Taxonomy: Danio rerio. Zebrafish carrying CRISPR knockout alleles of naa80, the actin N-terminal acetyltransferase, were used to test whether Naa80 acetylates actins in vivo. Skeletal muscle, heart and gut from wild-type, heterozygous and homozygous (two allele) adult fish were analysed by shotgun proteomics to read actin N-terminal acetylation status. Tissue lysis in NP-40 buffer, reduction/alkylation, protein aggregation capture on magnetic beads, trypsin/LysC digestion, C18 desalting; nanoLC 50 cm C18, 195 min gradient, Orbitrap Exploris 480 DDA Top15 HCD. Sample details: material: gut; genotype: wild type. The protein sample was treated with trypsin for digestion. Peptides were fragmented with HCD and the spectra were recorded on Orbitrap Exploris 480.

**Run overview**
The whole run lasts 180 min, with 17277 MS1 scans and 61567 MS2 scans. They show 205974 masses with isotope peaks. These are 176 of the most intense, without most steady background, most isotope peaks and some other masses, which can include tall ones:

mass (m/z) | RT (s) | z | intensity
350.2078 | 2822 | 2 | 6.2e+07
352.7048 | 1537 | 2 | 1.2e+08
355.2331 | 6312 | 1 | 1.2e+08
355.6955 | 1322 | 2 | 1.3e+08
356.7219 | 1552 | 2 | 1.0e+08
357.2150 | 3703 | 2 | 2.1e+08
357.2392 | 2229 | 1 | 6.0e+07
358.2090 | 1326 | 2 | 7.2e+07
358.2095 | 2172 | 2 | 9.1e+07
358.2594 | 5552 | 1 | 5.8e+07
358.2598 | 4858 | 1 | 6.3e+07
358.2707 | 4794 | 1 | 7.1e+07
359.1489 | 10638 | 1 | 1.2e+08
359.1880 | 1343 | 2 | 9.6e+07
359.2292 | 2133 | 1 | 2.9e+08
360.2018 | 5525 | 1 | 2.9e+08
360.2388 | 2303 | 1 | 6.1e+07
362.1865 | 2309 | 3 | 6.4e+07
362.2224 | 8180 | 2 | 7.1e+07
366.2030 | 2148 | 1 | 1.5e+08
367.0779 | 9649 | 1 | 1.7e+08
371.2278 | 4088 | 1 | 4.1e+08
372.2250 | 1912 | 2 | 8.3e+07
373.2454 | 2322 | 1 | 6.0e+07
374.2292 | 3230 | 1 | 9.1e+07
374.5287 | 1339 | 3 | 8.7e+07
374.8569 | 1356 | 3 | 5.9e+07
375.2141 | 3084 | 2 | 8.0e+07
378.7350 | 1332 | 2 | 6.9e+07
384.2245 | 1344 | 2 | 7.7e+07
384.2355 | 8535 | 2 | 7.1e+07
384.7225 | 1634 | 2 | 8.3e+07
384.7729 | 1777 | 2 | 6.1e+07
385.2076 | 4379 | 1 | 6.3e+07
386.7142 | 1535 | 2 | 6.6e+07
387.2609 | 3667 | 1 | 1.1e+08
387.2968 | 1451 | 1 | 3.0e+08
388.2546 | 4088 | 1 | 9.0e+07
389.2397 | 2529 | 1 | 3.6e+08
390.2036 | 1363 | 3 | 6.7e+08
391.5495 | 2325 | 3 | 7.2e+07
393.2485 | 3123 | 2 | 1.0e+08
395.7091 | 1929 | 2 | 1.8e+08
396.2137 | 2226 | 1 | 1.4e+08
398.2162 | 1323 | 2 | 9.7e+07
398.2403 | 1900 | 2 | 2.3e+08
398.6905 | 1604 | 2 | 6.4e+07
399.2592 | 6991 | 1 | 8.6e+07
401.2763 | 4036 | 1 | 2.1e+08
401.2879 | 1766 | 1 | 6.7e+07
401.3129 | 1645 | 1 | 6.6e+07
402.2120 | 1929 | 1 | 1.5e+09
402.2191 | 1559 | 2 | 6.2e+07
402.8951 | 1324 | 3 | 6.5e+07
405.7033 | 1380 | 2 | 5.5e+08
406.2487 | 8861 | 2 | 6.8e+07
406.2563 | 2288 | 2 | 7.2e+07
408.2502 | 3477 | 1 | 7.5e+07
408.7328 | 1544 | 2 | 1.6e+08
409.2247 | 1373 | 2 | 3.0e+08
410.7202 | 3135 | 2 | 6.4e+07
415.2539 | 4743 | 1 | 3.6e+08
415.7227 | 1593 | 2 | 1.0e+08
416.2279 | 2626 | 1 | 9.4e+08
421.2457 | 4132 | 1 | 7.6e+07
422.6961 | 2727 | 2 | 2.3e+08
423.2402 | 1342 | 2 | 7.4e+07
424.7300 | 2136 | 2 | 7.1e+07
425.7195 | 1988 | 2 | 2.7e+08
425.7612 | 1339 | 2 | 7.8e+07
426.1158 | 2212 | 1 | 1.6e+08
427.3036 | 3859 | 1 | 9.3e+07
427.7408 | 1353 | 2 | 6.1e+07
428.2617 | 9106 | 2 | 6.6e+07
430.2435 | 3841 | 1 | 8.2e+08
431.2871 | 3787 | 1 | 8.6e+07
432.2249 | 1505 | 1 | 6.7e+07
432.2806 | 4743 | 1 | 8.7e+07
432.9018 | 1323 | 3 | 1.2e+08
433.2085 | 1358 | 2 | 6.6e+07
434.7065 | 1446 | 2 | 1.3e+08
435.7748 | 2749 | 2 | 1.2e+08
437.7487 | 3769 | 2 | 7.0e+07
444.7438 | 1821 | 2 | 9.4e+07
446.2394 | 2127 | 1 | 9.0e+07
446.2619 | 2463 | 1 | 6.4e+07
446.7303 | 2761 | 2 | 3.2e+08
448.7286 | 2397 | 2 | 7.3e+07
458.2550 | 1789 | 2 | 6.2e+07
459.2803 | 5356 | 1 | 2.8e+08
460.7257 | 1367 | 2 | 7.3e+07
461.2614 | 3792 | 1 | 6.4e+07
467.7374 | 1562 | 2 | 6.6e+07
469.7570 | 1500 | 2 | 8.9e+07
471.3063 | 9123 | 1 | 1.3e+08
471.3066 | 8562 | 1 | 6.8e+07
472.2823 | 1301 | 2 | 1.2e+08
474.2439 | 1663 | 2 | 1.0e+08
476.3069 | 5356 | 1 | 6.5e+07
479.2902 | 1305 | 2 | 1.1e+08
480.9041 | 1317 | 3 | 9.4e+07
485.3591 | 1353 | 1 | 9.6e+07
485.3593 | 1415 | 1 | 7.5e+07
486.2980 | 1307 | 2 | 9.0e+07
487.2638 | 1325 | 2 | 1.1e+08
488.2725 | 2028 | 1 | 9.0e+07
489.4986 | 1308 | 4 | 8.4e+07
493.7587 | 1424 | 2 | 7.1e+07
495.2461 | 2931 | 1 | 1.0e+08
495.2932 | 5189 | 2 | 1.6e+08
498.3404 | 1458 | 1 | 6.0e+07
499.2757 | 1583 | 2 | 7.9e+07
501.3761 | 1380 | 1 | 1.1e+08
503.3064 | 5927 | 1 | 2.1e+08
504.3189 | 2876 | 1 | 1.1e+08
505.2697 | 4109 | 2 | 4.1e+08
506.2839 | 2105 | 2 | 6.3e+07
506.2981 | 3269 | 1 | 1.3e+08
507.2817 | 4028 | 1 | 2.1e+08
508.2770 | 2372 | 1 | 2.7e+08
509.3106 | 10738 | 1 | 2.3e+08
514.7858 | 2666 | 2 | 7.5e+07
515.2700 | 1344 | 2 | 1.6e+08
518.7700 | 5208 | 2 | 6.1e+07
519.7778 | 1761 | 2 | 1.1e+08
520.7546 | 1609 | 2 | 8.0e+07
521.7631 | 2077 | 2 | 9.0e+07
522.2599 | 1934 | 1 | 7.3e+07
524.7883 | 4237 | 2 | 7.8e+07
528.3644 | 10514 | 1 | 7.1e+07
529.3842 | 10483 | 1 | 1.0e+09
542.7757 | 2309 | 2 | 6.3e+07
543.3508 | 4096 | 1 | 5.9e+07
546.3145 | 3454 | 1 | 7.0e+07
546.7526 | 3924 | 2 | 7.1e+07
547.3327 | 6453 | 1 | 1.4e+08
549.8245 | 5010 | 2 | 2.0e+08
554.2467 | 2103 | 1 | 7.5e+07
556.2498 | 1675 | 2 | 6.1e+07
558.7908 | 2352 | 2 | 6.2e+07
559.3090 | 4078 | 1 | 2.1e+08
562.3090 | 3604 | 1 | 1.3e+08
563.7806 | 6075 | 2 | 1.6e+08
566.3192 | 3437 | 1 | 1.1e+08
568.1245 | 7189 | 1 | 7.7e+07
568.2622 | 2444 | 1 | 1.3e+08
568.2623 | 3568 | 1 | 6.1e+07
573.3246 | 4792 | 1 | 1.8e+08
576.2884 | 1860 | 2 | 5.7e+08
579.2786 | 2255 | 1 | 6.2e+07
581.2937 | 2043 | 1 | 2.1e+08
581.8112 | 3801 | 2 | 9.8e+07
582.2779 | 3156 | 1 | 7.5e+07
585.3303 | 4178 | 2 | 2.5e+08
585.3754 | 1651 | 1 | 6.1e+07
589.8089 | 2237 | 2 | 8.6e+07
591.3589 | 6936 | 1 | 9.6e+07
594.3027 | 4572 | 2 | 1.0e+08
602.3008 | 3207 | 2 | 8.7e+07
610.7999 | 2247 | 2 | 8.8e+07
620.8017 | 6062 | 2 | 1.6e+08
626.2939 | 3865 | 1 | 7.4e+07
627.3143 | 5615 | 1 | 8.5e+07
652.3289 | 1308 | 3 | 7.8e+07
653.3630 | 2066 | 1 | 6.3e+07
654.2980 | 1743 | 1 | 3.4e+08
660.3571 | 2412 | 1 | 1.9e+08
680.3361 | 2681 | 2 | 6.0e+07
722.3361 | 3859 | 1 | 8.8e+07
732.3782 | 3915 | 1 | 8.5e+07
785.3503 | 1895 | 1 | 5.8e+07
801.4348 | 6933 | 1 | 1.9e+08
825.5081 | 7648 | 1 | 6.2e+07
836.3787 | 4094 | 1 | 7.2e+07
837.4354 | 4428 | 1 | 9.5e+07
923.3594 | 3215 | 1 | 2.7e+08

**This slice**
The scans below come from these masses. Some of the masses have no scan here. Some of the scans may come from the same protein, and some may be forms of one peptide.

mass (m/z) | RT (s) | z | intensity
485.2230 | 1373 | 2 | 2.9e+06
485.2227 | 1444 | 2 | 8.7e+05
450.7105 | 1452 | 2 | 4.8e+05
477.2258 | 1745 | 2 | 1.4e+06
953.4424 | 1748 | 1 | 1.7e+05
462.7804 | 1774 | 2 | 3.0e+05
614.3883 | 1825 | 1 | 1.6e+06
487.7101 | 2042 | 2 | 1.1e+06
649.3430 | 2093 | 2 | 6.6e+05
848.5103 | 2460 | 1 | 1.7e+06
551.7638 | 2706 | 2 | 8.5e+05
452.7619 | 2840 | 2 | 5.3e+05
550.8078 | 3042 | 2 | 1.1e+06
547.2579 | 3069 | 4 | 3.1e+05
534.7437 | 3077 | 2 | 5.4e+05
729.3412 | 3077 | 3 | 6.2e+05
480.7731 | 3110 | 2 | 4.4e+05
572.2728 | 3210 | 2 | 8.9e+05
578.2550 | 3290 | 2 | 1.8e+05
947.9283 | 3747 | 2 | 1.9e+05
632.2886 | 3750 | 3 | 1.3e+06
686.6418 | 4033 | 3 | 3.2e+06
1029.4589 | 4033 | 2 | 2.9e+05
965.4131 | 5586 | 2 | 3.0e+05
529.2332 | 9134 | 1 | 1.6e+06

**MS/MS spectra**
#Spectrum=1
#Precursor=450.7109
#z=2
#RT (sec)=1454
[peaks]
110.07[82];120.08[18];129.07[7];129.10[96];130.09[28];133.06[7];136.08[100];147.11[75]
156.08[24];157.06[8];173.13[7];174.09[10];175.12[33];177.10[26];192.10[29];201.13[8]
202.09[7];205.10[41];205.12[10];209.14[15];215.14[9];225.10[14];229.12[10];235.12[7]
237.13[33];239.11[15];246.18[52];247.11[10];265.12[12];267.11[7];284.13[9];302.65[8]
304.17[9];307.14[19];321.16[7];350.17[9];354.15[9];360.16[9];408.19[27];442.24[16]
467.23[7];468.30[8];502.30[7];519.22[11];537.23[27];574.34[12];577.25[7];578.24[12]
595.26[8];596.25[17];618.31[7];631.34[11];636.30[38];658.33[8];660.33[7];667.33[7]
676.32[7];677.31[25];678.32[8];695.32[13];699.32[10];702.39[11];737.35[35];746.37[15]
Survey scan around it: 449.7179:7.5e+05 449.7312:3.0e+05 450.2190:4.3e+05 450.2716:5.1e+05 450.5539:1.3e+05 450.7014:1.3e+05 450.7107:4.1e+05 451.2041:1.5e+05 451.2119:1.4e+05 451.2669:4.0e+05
Fragment matches:
  136.08 Imm-Y
  129.10 y1-H2O
  147.11 y1
  636.30 y5
  737.35 y6
  237.13 a2
  130.09 y1-NH3
  537.23 y4
  408.19 y3
  307.14 y2
  265.12 b2
  519.22 y4-H2O
  247.11 b2-H2O
Proposed sequence: YTVETC(cam)K (confidence 95%)

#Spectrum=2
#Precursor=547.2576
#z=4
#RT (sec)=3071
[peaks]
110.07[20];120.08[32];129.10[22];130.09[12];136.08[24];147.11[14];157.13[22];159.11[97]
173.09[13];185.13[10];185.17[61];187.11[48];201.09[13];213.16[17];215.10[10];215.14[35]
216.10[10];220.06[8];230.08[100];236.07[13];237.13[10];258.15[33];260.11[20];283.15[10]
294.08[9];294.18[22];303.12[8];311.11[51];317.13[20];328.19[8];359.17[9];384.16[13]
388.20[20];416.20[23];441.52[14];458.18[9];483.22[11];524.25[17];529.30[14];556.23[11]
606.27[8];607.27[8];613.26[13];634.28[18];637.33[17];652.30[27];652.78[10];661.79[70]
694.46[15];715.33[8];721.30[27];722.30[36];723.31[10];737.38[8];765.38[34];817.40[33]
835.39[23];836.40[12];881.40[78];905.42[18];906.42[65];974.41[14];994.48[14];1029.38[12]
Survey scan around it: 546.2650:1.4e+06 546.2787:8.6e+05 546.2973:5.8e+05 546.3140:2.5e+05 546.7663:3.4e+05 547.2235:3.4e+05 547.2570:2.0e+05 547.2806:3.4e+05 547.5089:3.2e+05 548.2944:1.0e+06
Fragment matches:
  881.40 y17-H2O++
  661.79 y12++
  765.38 b7
  120.08 Imm-F
  652.30 b6
  136.08 Imm-Y
  294.18 y2
  129.10 y1-H2O
  110.07 Imm-H
  634.28 b6-H2O
  974.41 y8
  147.11 y1
  441.52 y12+++
  613.26 y11++
  130.09 y1-NH3
  556.23 y9++
  652.78 y12-H2O++
  737.38 a7
  715.33 y5
Proposed sequence: KYDGSTIVPGGHGSDYEEFK (confidence 90%)

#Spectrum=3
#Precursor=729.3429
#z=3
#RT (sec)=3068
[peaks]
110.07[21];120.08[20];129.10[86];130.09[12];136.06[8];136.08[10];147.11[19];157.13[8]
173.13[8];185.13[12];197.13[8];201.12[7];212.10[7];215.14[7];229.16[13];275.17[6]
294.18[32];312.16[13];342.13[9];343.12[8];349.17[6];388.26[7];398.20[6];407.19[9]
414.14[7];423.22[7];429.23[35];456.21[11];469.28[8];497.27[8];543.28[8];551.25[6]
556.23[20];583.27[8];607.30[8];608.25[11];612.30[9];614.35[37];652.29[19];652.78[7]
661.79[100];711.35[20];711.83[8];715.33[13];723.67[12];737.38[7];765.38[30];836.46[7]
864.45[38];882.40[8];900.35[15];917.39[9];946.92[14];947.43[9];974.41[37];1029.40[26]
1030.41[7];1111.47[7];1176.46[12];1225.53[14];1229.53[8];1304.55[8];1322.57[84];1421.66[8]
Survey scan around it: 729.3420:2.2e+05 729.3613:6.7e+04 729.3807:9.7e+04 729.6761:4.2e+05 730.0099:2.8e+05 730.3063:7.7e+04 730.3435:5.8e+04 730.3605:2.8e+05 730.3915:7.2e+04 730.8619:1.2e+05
The same neutral mass as scan 2, in a different charge state and at about the same time. Shared peaks include scan 2's b6, b7, y1, y2, y5, y8, y9++ and y12++.
Fragment matches:
  661.79 y12++
  129.10 y1-H2O
  1322.57 y12
  864.45 b8
  974.41 y8
  294.18 y2
  765.38 b7
  110.07 Imm-H
  556.23 y9++
  120.08 Imm-F
  652.29 b6
  147.11 y1
  900.35 y7-NH3
  946.92 b18++
  1225.53 y11
  715.33 y5
  723.67 prec-NH3+++
  130.09 y1-NH3
  136.08 Imm-Y
  917.39 y7
  407.19 b3
  882.40 b17++
  197.13 int(VP)
  1304.55 y12-H2O
  652.78 y12-H2O++
  212.10 int(PGG)
  215.14 int(TI)
  1111.47 y9
  423.22 y3
  737.38 a7
  836.46 a8
  551.25 b5
  349.17 y5-H2O++
Proposed sequence: KYDGSTIVPGGHGSDYEEFK (confidence 99%)

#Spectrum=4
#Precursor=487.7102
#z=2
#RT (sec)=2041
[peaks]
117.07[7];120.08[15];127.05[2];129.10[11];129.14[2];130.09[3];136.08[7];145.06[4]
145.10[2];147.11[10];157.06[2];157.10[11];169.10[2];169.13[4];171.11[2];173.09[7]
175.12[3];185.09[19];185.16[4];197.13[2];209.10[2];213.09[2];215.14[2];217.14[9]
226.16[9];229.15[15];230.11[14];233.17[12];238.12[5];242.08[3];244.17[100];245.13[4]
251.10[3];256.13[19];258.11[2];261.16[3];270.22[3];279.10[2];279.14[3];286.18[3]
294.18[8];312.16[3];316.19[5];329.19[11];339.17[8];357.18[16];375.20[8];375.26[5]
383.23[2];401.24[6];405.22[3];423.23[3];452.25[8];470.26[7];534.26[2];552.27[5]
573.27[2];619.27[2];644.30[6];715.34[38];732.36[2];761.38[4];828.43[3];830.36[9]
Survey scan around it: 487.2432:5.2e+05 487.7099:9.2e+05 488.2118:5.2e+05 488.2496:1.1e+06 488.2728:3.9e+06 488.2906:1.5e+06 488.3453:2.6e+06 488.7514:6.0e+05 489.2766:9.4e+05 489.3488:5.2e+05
Relative to scan 2, this peptide measures about 1211.60 Da lighter. Shared peaks include scan 2's y1, y2 and y5.
Fragment matches:
  715.34 y5
  120.08 Imm-F
  129.10 y1-H2O
  147.11 y1
  830.36 y6
  294.18 y2
  117.07 a2
  136.08 Imm-Y
  552.27 y4
  145.06 b2
  242.08 b3-H2O
  130.09 y1-NH3
  405.22 y3-H2O
  423.23 y3
  127.05 b2-H2O
  534.26 y4-H2O
Proposed sequence: GSDYEEFK (confidence 99%)

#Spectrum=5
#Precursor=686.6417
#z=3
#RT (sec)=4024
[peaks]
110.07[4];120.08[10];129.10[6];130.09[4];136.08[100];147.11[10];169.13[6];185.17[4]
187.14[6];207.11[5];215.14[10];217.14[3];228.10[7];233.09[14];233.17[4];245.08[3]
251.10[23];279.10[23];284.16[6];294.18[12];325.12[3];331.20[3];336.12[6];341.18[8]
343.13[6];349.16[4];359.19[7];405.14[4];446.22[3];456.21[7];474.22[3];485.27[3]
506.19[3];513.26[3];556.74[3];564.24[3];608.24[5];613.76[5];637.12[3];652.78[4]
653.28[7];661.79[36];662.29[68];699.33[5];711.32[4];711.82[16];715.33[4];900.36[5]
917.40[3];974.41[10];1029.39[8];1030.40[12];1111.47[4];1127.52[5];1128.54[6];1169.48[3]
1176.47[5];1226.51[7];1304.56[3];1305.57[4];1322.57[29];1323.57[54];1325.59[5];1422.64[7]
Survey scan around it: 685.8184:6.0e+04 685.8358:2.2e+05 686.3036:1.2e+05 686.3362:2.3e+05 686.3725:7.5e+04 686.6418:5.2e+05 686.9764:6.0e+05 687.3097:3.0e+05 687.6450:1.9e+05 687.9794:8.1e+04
Against scan 2, the neutral mass is about 128.10 Da lighter. The peaks in common include scan 2's y1, y2, y5, y8 and y12++.
Fragment matches:
  136.08 Imm-Y
  661.79 y12++
  1322.57 y12
  279.10 b2
  251.10 a2
  294.18 y2
  120.08 Imm-F
  215.14 int(TI)
  974.41 y8
  147.11 y1
  359.19 int(GSTI)
  187.14 int(TI-CO)
  336.12 b3
  129.10 y1-H2O
  900.36 y7-NH3
  1325.59 b14-H2O
  110.07 Imm-H
  349.16 y5-H2O++
  715.33 y5
  711.32 y13++
  652.78 y12-H2O++
  130.09 y1-NH3
  1111.47 y9
  405.14 b4-H2O
  917.40 y7
  1304.56 y12-H2O
  506.19 b5-H2O
Proposed sequence: YDGSTIVPGGHGSDYEEFK (confidence 99%)

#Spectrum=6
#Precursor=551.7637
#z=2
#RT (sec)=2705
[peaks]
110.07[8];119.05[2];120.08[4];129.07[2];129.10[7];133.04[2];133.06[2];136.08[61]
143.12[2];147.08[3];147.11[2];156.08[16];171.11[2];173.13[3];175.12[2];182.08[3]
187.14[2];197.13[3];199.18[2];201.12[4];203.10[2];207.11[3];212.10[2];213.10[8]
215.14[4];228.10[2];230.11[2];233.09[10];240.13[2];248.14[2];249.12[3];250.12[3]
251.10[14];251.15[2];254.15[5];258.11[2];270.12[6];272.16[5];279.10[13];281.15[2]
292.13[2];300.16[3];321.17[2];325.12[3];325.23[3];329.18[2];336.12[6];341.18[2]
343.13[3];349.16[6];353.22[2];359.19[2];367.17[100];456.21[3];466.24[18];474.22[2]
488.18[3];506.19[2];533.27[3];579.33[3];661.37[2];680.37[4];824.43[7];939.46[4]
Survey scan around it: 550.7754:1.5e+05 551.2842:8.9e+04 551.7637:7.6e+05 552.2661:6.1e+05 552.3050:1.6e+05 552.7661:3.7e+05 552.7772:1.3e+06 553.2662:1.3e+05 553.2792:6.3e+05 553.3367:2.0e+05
Compared with scan 5, this peptide measures about 955.39 Da lighter. The peaks in common include that scan's b2 and b3. Shifted by that mass: that scan's y9 to 156.08 (y1 here), y12 to 367.17 (y4 here).
Fragment matches:
  367.17 y4
  136.08 Imm-Y
  466.24 y5
  156.08 y1
  251.10 a2
  279.10 b2
  213.10 y2
  110.07 Imm-H
  824.43 y9
  270.12 y3
  349.16 y4-H2O
  336.12 b3
  254.15 int(VPG)
  215.14 int(TI)
  680.37 y7
  939.46 y10
  197.13 int(VP)
  579.33 y6
  359.19 int(GSTI)
  187.14 int(TI-CO)
  212.10 int(PGG)
  506.19 b5-H2O
Proposed sequence: YDGSTIVPGGH (confidence 99%)

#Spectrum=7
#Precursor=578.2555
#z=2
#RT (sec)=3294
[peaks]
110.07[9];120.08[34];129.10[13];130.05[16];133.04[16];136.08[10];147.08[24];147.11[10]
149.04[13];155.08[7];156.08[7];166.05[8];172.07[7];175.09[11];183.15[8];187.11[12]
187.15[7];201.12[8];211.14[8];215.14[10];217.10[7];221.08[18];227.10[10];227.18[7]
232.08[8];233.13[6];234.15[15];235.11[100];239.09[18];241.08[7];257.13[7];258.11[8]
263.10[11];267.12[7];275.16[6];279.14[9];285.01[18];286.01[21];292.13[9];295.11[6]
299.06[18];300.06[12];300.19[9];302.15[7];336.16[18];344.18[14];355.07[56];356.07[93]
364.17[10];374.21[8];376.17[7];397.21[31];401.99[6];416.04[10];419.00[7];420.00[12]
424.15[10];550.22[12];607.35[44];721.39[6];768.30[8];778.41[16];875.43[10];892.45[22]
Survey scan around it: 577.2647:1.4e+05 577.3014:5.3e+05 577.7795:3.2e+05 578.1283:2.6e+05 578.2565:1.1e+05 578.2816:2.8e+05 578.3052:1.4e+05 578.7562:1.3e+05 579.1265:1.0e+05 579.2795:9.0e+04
Fragment matches: -
Proposed sequence: unknown

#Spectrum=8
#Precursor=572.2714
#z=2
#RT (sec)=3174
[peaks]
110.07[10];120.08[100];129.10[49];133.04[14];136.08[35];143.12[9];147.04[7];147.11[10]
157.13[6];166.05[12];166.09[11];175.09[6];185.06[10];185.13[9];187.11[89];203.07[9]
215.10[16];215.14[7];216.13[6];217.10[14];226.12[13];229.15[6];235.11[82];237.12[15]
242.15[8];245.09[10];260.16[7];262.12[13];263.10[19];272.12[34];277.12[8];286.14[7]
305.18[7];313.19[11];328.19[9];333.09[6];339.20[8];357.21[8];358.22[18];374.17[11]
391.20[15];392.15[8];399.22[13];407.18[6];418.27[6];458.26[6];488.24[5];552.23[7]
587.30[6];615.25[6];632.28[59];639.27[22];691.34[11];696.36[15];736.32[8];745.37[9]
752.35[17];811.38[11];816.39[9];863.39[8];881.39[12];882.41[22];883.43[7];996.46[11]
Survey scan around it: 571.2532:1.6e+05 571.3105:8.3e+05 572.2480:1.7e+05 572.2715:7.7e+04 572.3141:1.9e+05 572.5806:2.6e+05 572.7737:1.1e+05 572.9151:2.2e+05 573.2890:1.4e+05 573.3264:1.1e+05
Fragment matches:
  120.08 Imm-F
  129.10 y1-H2O
  136.08 Imm-Y
  696.36 y6
  262.12 b2
  811.38 y7
  996.46 y9
  147.11 y1
  245.09 b2-NH3
  305.18 y3
  418.27 y4
Proposed sequence: FNADYDLSAK (confidence 99%)

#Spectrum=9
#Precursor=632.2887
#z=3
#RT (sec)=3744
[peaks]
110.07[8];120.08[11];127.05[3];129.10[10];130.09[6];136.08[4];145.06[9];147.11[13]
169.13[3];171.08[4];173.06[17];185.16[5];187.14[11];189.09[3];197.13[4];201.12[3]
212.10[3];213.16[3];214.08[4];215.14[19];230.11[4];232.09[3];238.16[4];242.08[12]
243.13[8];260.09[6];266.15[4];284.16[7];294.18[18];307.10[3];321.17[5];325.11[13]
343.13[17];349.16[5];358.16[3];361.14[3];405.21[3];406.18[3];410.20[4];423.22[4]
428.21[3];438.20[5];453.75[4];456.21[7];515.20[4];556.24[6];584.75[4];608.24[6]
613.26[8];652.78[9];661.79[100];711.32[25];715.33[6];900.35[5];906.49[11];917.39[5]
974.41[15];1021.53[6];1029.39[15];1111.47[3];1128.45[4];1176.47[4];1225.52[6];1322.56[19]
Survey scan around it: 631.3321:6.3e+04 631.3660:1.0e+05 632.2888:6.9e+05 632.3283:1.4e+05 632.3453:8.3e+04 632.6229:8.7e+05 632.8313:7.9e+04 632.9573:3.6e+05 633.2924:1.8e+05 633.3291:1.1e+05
Compared with scan 5, this peptide measures about 163.06 Da lighter. Shared peaks include that scan's y2, y5, y7, y8, y9, y12, y12++ and y13++. Moved by the same mass: that scan's b3 to 173.06 (b2 here).
Fragment matches:
  661.79 y12++
  711.32 y13++
  1322.56 y12
  215.14 int(TI)
  294.18 y2
  343.13 b4-H2O
  173.06 b2
  974.41 y8
  147.11 y1
  242.08 b3-H2O
  120.08 Imm-F
  187.14 int(TI-CO)
  129.10 y1-H2O
  652.78 y12-H2O++
  145.06 a2
  613.26 y11++
  110.07 Imm-H
  456.21 b5-H2O
  1225.52 y11
  130.09 y1-NH3
  556.24 y9++
  715.33 y5
  260.09 b3
  349.16 y5-H2O++
  185.16 int(IV-CO)
  917.39 y7
  197.13 int(VP)
  171.08 int(ST-H2O)
  584.75 y10++
  136.08 Imm-Y
  232.09 a3
  405.21 y3-H2O
  169.13 int(VP-CO)
  1111.47 y9
  212.10 int(PGG)
  189.09 int(ST)
  361.14 b4
  406.18 int(PGGHG)
  213.16 int(IV)
Proposed sequence: DGSTIVPGGHGSDYEEFK (confidence 99%)

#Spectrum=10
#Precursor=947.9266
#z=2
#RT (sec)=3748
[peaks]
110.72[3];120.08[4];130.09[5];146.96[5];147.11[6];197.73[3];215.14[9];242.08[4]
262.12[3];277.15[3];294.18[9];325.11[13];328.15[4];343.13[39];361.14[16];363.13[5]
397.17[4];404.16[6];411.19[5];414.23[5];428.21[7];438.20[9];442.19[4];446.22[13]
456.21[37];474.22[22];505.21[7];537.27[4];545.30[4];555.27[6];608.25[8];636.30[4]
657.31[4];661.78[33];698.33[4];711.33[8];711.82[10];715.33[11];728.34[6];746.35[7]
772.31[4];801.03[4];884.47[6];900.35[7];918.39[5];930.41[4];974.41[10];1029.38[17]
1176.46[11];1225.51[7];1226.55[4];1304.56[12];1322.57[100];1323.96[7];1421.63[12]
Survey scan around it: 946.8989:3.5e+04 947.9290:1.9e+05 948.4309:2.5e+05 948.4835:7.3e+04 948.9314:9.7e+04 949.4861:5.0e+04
Same neutral mass as scan 9, at another charge and at about the same time. The peaks in common include scan 9's y1, y2, y5, y8, y11, y12, y12++ and y13++.
Fragment matches:
  1322.57 y12
  343.13 b4-H2O
  456.21 b5-H2O
  661.78 y12++
  474.22 b5
  361.14 b4
  446.22 a5
  1421.63 y13
  1304.56 y12-H2O
  715.33 y5
  711.82 y13++ 13C
  974.41 y8
  294.18 y2
  215.14 int(TI)
  711.33 y13++
  1225.51 y11
  147.11 y1
  555.27 b6-H2O
  130.09 y1-NH3
  242.08 b3-H2O
  120.08 Imm-F
  277.15 y2-NH3
Proposed sequence: DGSTIVPGGHGSDYEEFK (confidence 90%)

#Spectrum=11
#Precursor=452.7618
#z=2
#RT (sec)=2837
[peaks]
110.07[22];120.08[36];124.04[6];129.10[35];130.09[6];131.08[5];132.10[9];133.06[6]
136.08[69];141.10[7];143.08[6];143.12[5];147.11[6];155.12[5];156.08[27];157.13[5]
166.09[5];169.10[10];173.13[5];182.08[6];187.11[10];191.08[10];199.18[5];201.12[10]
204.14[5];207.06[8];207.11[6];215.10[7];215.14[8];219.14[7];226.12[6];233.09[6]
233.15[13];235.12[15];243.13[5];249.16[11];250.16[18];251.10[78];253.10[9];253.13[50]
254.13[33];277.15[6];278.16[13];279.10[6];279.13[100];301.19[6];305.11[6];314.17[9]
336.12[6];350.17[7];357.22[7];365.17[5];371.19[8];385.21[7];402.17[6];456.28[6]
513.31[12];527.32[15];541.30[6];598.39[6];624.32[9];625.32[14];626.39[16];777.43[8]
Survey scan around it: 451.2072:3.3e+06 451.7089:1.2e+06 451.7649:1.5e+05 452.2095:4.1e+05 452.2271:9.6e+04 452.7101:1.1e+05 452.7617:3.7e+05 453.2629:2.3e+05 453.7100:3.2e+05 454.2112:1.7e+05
Fragment matches:
  279.13 y2
  136.08 Imm-Y
  626.39 b6
  314.17 int(DVV)
  350.17 y3
  357.22 b3
  385.21 int(DVVA)
  598.39 a6
  182.08 y1
  456.28 b4
Proposed sequence: IKDVVAPY (confidence 95%)

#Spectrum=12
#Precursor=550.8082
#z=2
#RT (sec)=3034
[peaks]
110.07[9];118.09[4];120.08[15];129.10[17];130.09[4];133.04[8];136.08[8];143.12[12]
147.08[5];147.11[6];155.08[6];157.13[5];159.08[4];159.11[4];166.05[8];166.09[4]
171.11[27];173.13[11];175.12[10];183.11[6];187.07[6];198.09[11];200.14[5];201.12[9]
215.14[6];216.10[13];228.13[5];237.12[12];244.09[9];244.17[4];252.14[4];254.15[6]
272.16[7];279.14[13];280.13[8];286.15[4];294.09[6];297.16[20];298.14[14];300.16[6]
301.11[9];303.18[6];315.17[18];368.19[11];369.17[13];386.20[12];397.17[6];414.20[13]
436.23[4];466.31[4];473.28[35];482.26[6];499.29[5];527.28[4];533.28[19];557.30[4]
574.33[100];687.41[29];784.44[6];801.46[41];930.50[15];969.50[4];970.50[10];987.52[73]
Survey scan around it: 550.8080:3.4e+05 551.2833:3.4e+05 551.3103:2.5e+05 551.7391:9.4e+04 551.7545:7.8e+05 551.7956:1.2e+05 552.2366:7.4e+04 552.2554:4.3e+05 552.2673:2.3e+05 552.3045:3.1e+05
Fragment matches:
  574.33 y5
  987.52 y9
  801.46 y7
  473.28 y4
  687.41 y6
  171.11 b2
  930.50 y8
  414.20 b4
  216.10 int(EN-CO)
  143.12 a2
  386.20 a4
  175.12 y1
  970.50 y9-NH3
  244.09 int(EN)
  301.11 int(GEN)
  272.16 a3
  397.17 b4-NH3
  300.16 b3
  215.14 int(IT)
  187.07 int(GE)
  303.18 y2
  200.14 int(NI-CO)
  499.29 a5
  228.13 int(NI)
  159.08 int(TG)
  286.15 y2-NH3
  557.30 y5-NH3
  527.28 b5
Proposed sequence: IGENITGLQR (confidence 99%)

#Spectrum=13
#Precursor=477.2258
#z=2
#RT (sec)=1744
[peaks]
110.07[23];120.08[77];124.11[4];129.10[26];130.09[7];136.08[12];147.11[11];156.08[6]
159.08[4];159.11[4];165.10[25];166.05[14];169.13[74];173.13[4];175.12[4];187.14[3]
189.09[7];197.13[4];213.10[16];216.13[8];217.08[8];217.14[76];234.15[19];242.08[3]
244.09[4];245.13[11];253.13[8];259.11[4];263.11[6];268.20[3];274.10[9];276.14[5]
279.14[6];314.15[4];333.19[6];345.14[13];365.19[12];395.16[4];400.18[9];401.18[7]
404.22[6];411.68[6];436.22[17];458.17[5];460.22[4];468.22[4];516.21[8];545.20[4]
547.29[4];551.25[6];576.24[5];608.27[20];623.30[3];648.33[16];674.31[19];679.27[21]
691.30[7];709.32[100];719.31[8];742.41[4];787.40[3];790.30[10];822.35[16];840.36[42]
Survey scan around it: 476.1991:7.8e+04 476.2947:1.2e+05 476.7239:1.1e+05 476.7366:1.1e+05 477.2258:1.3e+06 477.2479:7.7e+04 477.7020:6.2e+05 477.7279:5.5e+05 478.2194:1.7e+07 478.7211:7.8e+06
Fragment matches:
  709.32 y7
  217.14 a2
  840.36 y8
  129.10 y1-H2O
  608.27 y6
  234.15 y2
  436.22 y4
  822.35 y8-H2O
  345.14 int(TGDA)
  365.19 y3
  245.13 b2
  147.11 y1
  274.10 int(TGD)
  216.13 y2-H2O
  691.30 y7-H2O
  130.09 y1-NH3
  411.68 y8-H2O++
  551.25 y5
  159.08 int(TG)
  468.22 prec-H2O++
  244.09 int(GDA)
Proposed sequence: IMTGDAMSK (confidence 99%)

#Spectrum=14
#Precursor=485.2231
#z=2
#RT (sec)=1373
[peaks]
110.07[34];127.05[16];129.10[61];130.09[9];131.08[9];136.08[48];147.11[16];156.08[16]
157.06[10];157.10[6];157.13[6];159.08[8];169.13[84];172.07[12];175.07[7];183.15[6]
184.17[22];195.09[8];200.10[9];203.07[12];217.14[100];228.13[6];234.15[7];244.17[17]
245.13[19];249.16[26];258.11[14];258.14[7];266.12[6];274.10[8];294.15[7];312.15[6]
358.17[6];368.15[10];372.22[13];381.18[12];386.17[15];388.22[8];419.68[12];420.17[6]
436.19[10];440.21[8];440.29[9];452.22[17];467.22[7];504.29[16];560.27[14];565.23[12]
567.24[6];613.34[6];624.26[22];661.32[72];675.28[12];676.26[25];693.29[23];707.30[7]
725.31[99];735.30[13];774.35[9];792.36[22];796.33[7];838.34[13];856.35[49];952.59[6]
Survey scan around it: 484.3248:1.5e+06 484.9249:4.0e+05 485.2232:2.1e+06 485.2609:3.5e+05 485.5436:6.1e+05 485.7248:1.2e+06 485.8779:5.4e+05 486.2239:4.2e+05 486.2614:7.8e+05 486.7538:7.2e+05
Relative to scan 13, this peptide measures about 15.99 Da heavier. Shared peaks include scan 13's b2, y1 and y2. Moved by the same mass: that scan's y3 to 381.18, y4 to 452.22, y5 to 567.24, y6 to 624.26, y7 to 725.31.
Fragment matches:
  217.14 a2
  725.31 y7
  661.32 y7-CH4SO
  129.10 y1-H2O
  856.35 y8
  624.26 y6
  792.36 y8-CH4SO
  245.13 b2
  452.22 y4
  147.11 y1
  560.27 y6-CH4SO
  838.34 y8-H2O
  419.68 y8-H2O++
  381.18 y3
  130.09 y1-NH3
  388.22 y4-CH4SO
  274.10 int(TGD)
  234.15 y2
  707.30 y7-H2O
  567.24 y5
  420.17 y8-NH3++
Proposed sequence: IMTGDAM(ox)SK (confidence 99%)

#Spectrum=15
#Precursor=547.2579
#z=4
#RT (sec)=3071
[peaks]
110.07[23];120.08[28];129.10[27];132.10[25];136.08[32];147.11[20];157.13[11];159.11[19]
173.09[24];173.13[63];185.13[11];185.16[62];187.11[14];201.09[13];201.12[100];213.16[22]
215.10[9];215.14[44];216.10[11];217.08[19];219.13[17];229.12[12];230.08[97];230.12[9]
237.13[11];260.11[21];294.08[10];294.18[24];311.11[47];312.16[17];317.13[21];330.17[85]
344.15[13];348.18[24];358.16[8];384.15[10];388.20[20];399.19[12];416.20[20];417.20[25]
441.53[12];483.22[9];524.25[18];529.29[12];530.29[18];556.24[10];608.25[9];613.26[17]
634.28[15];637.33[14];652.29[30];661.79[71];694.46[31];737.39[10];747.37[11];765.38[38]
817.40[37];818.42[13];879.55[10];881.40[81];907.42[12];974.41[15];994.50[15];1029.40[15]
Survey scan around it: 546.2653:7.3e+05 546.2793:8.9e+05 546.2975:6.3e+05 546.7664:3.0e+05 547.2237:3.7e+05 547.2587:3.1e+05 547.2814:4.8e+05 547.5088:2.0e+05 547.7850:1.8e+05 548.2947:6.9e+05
The same precursor as scan 2 and at about the same time. The peaks in common include scan 2's b7, y1, y2, y8, y9++, y11++, y12++ and y12+++.
Fragment matches:
  881.40 y17-H2O++
  661.79 y12++
  765.38 b7
  136.08 Imm-Y
  652.29 b6
  120.08 Imm-F
  129.10 y1-H2O
  294.18 y2
  110.07 Imm-H
  147.11 y1
  613.26 y11++
  974.41 y8
  634.28 b6-H2O
  441.53 y12+++
  747.37 b7-H2O
  737.39 a7
  556.24 y9++
Proposed sequence: KYDGSTIVPGGHGSDYEEFK (confidence 90%)

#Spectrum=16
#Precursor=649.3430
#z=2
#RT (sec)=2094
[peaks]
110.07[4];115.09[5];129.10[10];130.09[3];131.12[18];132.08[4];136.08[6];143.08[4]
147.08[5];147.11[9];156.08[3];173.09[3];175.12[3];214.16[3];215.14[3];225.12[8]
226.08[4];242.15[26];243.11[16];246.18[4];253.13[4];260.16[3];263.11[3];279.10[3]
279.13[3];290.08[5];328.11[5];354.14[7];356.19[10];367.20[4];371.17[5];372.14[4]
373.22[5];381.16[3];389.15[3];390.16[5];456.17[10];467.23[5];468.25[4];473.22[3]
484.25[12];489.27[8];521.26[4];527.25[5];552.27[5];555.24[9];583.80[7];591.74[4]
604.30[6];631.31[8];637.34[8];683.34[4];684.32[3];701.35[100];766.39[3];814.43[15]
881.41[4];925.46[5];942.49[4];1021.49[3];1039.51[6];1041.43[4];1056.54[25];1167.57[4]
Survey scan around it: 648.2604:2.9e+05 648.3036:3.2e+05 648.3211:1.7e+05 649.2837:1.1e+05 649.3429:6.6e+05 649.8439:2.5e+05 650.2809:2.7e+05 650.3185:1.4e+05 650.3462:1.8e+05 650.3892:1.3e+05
Fragment matches:
  701.35 y6
  242.15 b2
  1056.54 y9
  243.11 int(QN)
  814.43 y7
  484.25 b4
  456.17 int(PDDQ)
  356.19 b3
  129.10 y1-H2O
  555.24 int(PDDQV)
  147.11 y1
  489.27 y4
  225.12 b2-NH3
  583.80 y10-H2O++
  604.30 y5
  1039.51 y9-NH3
  467.23 b4-NH3
  328.11 int(PDD)
  371.17 int(QNQ)
  925.46 y8-NH3
  942.49 y8
  1167.57 y10-NH3
  683.34 y6-H2O
  246.18 y2
  130.09 y1-NH3
  684.32 y6-NH3
  214.16 a2
Proposed sequence: IQNQIPDDQVK (confidence 99%)

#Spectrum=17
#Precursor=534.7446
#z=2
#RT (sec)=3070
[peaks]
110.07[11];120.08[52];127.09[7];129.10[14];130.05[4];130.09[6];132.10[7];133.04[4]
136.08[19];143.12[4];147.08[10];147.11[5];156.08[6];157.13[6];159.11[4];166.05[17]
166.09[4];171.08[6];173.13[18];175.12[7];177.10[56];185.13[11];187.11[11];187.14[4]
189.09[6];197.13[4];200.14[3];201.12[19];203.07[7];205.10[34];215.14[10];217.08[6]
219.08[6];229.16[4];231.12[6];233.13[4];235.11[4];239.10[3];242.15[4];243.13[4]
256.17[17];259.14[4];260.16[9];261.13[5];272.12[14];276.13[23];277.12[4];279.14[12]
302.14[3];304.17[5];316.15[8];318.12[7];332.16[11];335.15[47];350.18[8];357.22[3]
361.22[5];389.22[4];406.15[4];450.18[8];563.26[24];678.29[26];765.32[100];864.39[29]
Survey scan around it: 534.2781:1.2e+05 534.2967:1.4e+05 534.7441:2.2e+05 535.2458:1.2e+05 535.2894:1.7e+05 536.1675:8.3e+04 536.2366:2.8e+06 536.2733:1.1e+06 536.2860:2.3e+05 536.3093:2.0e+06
Fragment matches:
  765.32 y6
  177.10 a2
  120.08 Imm-F
  335.15 y2
  205.10 b2
  864.39 y7
  678.29 y5
  563.26 y4
  187.11 int(VS)
  450.18 y3
  316.15 int(SDI)
  175.12 y1
  203.07 int(SD)
  304.17 b3
  133.04 Imm-C(cam)
  159.11 int(VS-CO)
  302.14 int(VSD)
Proposed sequence: GFVSDIDC(cam)R (confidence 99%)

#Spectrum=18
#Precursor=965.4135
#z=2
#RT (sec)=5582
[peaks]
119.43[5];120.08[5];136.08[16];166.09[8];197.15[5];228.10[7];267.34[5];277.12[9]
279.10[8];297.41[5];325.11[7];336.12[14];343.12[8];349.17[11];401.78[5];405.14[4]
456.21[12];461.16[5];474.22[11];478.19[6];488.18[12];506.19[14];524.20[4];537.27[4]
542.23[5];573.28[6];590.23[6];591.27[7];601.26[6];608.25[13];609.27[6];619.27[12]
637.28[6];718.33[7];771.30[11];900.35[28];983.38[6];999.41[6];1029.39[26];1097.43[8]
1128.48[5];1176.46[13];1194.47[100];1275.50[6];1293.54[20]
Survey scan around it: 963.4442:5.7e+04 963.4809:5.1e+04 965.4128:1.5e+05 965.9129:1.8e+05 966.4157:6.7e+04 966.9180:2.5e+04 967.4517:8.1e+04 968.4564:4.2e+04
Relative to scan 5, the neutral mass is about 128.09 Da lighter. Shared peaks include that scan's b2 and b3. Shifted by that mass: scan 5's y2 to 166.09 (y1 here), y9 to 983.38 (y8 here), y12 to 1194.47 (y11 here).
Fragment matches:
  1194.47 y11
  1293.54 y12
  136.08 Imm-Y
  506.19 b5-H2O
  336.12 b3
  1176.46 y11-H2O
  619.27 b6-H2O
  349.17 int(PGGH)
  277.12 y2-H2O
  1097.43 y10
  279.10 b2
  166.09 y1
  983.38 y8
  637.28 b6
  120.08 Imm-F
  405.14 b4-H2O
  524.20 b5
Proposed sequence: YDGSTIVPGGHGSDYEEF (confidence 90%)

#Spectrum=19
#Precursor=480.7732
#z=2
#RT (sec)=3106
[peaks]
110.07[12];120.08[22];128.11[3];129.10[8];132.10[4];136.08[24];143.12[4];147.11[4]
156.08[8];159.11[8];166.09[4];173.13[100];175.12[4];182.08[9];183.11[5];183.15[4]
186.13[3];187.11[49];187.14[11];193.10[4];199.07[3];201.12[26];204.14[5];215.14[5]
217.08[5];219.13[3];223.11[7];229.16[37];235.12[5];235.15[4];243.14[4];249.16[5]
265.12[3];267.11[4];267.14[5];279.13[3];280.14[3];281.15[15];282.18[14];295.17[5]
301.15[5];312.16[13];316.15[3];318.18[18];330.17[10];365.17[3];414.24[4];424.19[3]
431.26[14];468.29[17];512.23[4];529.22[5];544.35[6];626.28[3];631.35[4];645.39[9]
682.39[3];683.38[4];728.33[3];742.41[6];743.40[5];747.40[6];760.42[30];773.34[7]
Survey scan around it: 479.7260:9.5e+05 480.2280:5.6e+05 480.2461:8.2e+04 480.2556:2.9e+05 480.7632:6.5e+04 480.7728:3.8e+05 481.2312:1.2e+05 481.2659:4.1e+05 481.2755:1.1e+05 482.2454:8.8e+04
Fragment matches:
  173.13 a2
  187.11 y2-NH3
  760.42 y7
  201.12 b2
  318.18 y3
  431.26 y4
  312.16 int(IDT-H2O)
  187.14 int(TI-CO)
  330.17 int(IDT)
  645.39 y6
  129.10 y1-H2O
  742.41 y7-H2O
  544.35 y5
  301.15 y3-NH3
  215.14 int(TI)
  743.40 y7-NH3
  204.14 y2
  183.11 b2-H2O
  217.08 int(DT)
  414.24 y4-NH3
  147.11 y1
  316.15 b3
  199.07 int(DT-H2O)
  186.13 y2-H2O
Proposed sequence: SIDTIINGK (confidence 99%)

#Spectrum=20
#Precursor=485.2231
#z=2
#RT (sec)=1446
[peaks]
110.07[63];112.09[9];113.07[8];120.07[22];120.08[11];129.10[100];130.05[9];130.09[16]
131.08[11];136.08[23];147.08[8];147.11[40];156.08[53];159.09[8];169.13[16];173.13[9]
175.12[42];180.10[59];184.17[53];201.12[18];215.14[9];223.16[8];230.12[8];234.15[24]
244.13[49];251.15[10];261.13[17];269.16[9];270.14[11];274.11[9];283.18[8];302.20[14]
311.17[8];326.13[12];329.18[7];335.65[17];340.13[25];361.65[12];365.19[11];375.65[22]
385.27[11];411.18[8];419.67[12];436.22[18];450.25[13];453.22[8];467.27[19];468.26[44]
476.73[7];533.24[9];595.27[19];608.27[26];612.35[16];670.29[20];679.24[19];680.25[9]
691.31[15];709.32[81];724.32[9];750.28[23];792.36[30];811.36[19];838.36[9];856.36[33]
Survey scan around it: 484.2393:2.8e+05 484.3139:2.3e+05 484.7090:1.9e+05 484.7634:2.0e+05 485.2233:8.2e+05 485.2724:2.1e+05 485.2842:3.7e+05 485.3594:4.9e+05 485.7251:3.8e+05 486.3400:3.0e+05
The same precursor as scan 14. A modification may sit on another residue here, which would move the fragments between the two sites. The peaks in common include that scan's y1, y2 and y8.
Fragment matches:
  129.10 y1-H2O
  709.32 y7
  147.11 y1
  856.36 y8
  792.36 y8-CH4SO
  608.27 y6
  234.15 y2
  436.22 y4
  261.13 b2
  130.09 y1-NH3
  691.31 y7-H2O
  419.67 y8-H2O++
  365.19 y3
  533.24 y5-H2O
  453.22 prec-CH4SO++
Proposed sequence: IM(ox)TGDAMSK (confidence 99%)

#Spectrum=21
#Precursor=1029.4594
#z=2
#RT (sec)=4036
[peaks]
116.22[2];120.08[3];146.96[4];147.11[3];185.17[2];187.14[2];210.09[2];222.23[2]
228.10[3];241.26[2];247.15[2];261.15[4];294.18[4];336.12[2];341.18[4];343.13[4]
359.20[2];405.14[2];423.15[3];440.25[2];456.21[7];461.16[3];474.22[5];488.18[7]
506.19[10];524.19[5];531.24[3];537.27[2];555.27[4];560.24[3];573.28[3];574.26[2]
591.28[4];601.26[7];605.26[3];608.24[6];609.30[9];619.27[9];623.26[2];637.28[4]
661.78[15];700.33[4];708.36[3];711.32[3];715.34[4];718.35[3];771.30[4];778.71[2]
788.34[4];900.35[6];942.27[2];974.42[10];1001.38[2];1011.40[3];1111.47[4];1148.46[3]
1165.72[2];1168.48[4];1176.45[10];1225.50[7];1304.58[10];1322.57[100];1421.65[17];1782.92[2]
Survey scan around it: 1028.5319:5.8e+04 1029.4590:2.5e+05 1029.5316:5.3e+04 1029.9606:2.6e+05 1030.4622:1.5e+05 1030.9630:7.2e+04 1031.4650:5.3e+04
The same neutral mass as scan 5, at another charge and at about the same time. Recurring here: that scan's y1, y2, y5, y8, y9, y12, y12++ and y13++.
Fragment matches:
  1322.57 y12
  1421.65 y13
  661.78 y12++
  974.42 y8
  506.19 b5-H2O
  619.27 b6-H2O
  1225.50 y11
  900.35 y7-NH3
  524.19 b5
  715.34 y5
  294.18 y2
  1168.48 y10
  637.28 b6
  1111.47 y9
  711.32 y13++
  120.08 Imm-F
  147.11 y1
  718.35 b7-H2O
  423.15 b4
  359.20 int(GSTI)
  405.14 b4-H2O
  336.12 b3
Proposed sequence: YDGSTIVPGGHGSDYEEFK (confidence 99%)

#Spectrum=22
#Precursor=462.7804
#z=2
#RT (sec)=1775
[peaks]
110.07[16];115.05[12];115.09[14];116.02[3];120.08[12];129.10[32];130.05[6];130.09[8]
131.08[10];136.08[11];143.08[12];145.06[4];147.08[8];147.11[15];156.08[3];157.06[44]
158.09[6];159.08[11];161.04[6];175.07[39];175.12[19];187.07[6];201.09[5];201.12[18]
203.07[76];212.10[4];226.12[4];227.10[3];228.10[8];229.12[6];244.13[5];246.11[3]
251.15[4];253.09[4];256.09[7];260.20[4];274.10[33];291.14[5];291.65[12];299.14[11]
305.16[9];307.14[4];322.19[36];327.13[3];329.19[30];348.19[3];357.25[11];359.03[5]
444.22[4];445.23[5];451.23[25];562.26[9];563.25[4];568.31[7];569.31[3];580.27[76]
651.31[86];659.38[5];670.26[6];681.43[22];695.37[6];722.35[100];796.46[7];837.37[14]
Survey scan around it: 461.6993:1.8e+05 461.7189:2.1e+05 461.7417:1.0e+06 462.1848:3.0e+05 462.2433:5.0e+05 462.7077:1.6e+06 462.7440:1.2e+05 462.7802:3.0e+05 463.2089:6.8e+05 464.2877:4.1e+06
Fragment matches:
  129.10 y1-H2O
  681.43 y6
  147.11 y1
  357.25 y3
  130.09 y1-NH3
  796.46 y7
  568.31 b5
  244.13 b2
  226.12 b2-H2O
  260.20 y2
  227.10 b2-NH3
Proposed sequence: KDPNLPLK (confidence 90%)

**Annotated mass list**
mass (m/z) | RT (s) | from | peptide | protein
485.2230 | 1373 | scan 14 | IMTGDAM(ox)SK | cotl1
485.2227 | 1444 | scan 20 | IM(ox)TGDAMSK | cotl1
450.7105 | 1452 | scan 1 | YTVETC(cam)K | cyp3c1
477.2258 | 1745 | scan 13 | IMTGDAMSK | cotl1
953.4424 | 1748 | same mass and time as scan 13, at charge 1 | IMTGDAMSK | cotl1
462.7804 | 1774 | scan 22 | KDPNLPLK | cyp3c1
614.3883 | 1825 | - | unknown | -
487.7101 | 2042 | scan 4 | GSDYEEFK | cotl1
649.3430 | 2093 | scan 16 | IQNQIPDDQVK | cyp3c1
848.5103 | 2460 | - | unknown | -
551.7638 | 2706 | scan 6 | YDGSTIVPGGH | cotl1
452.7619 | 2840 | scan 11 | IKDVVAPY | cyp3c1
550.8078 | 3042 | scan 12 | IGENITGLQR | cotl1
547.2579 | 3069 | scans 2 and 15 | KYDGSTIVPGGHGSDYEEFK | cotl1
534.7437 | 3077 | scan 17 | GFVSDIDC(cam)R | gclc
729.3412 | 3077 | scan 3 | KYDGSTIVPGGHGSDYEEFK | cotl1
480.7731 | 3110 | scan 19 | SIDTIINGK | gclc
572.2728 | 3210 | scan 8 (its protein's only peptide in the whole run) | FNADYDLSAK | mtx1a (rests on one peptide)
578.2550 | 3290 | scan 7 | unknown | -
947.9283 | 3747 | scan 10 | DGSTIVPGGHGSDYEEFK | cotl1
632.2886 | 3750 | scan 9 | DGSTIVPGGHGSDYEEFK | cotl1
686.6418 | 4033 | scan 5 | YDGSTIVPGGHGSDYEEFK | cotl1
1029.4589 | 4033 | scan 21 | YDGSTIVPGGHGSDYEEFK | cotl1
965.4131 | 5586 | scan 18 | YDGSTIVPGGHGSDYEEF | cotl1
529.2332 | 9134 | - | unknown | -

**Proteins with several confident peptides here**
- Scans 1, 11, 16 and 22: 4 peptides of unspecific monooxygenase (cyp3c1, Q7ZTW6). These scans cover residues 164-179, 274-284 and 468-474 of its 505 residues.
- Scans 2, 3, 4, 5, 6, 9, 10, 12, 13, 14, 15, 18, 20 and 21: 8 peptides of Coactosin-like protein (cotl1, Q6PFT7). These scans cover residues 30-49, 64-72 and 82-91 of its 142 residues.
- Scans 17 and 19: 2 peptides of Glutamate--cysteine ligase (gclc, Q6NV35). These scans cover residues 289-297 and 523-531 of its 631 residues.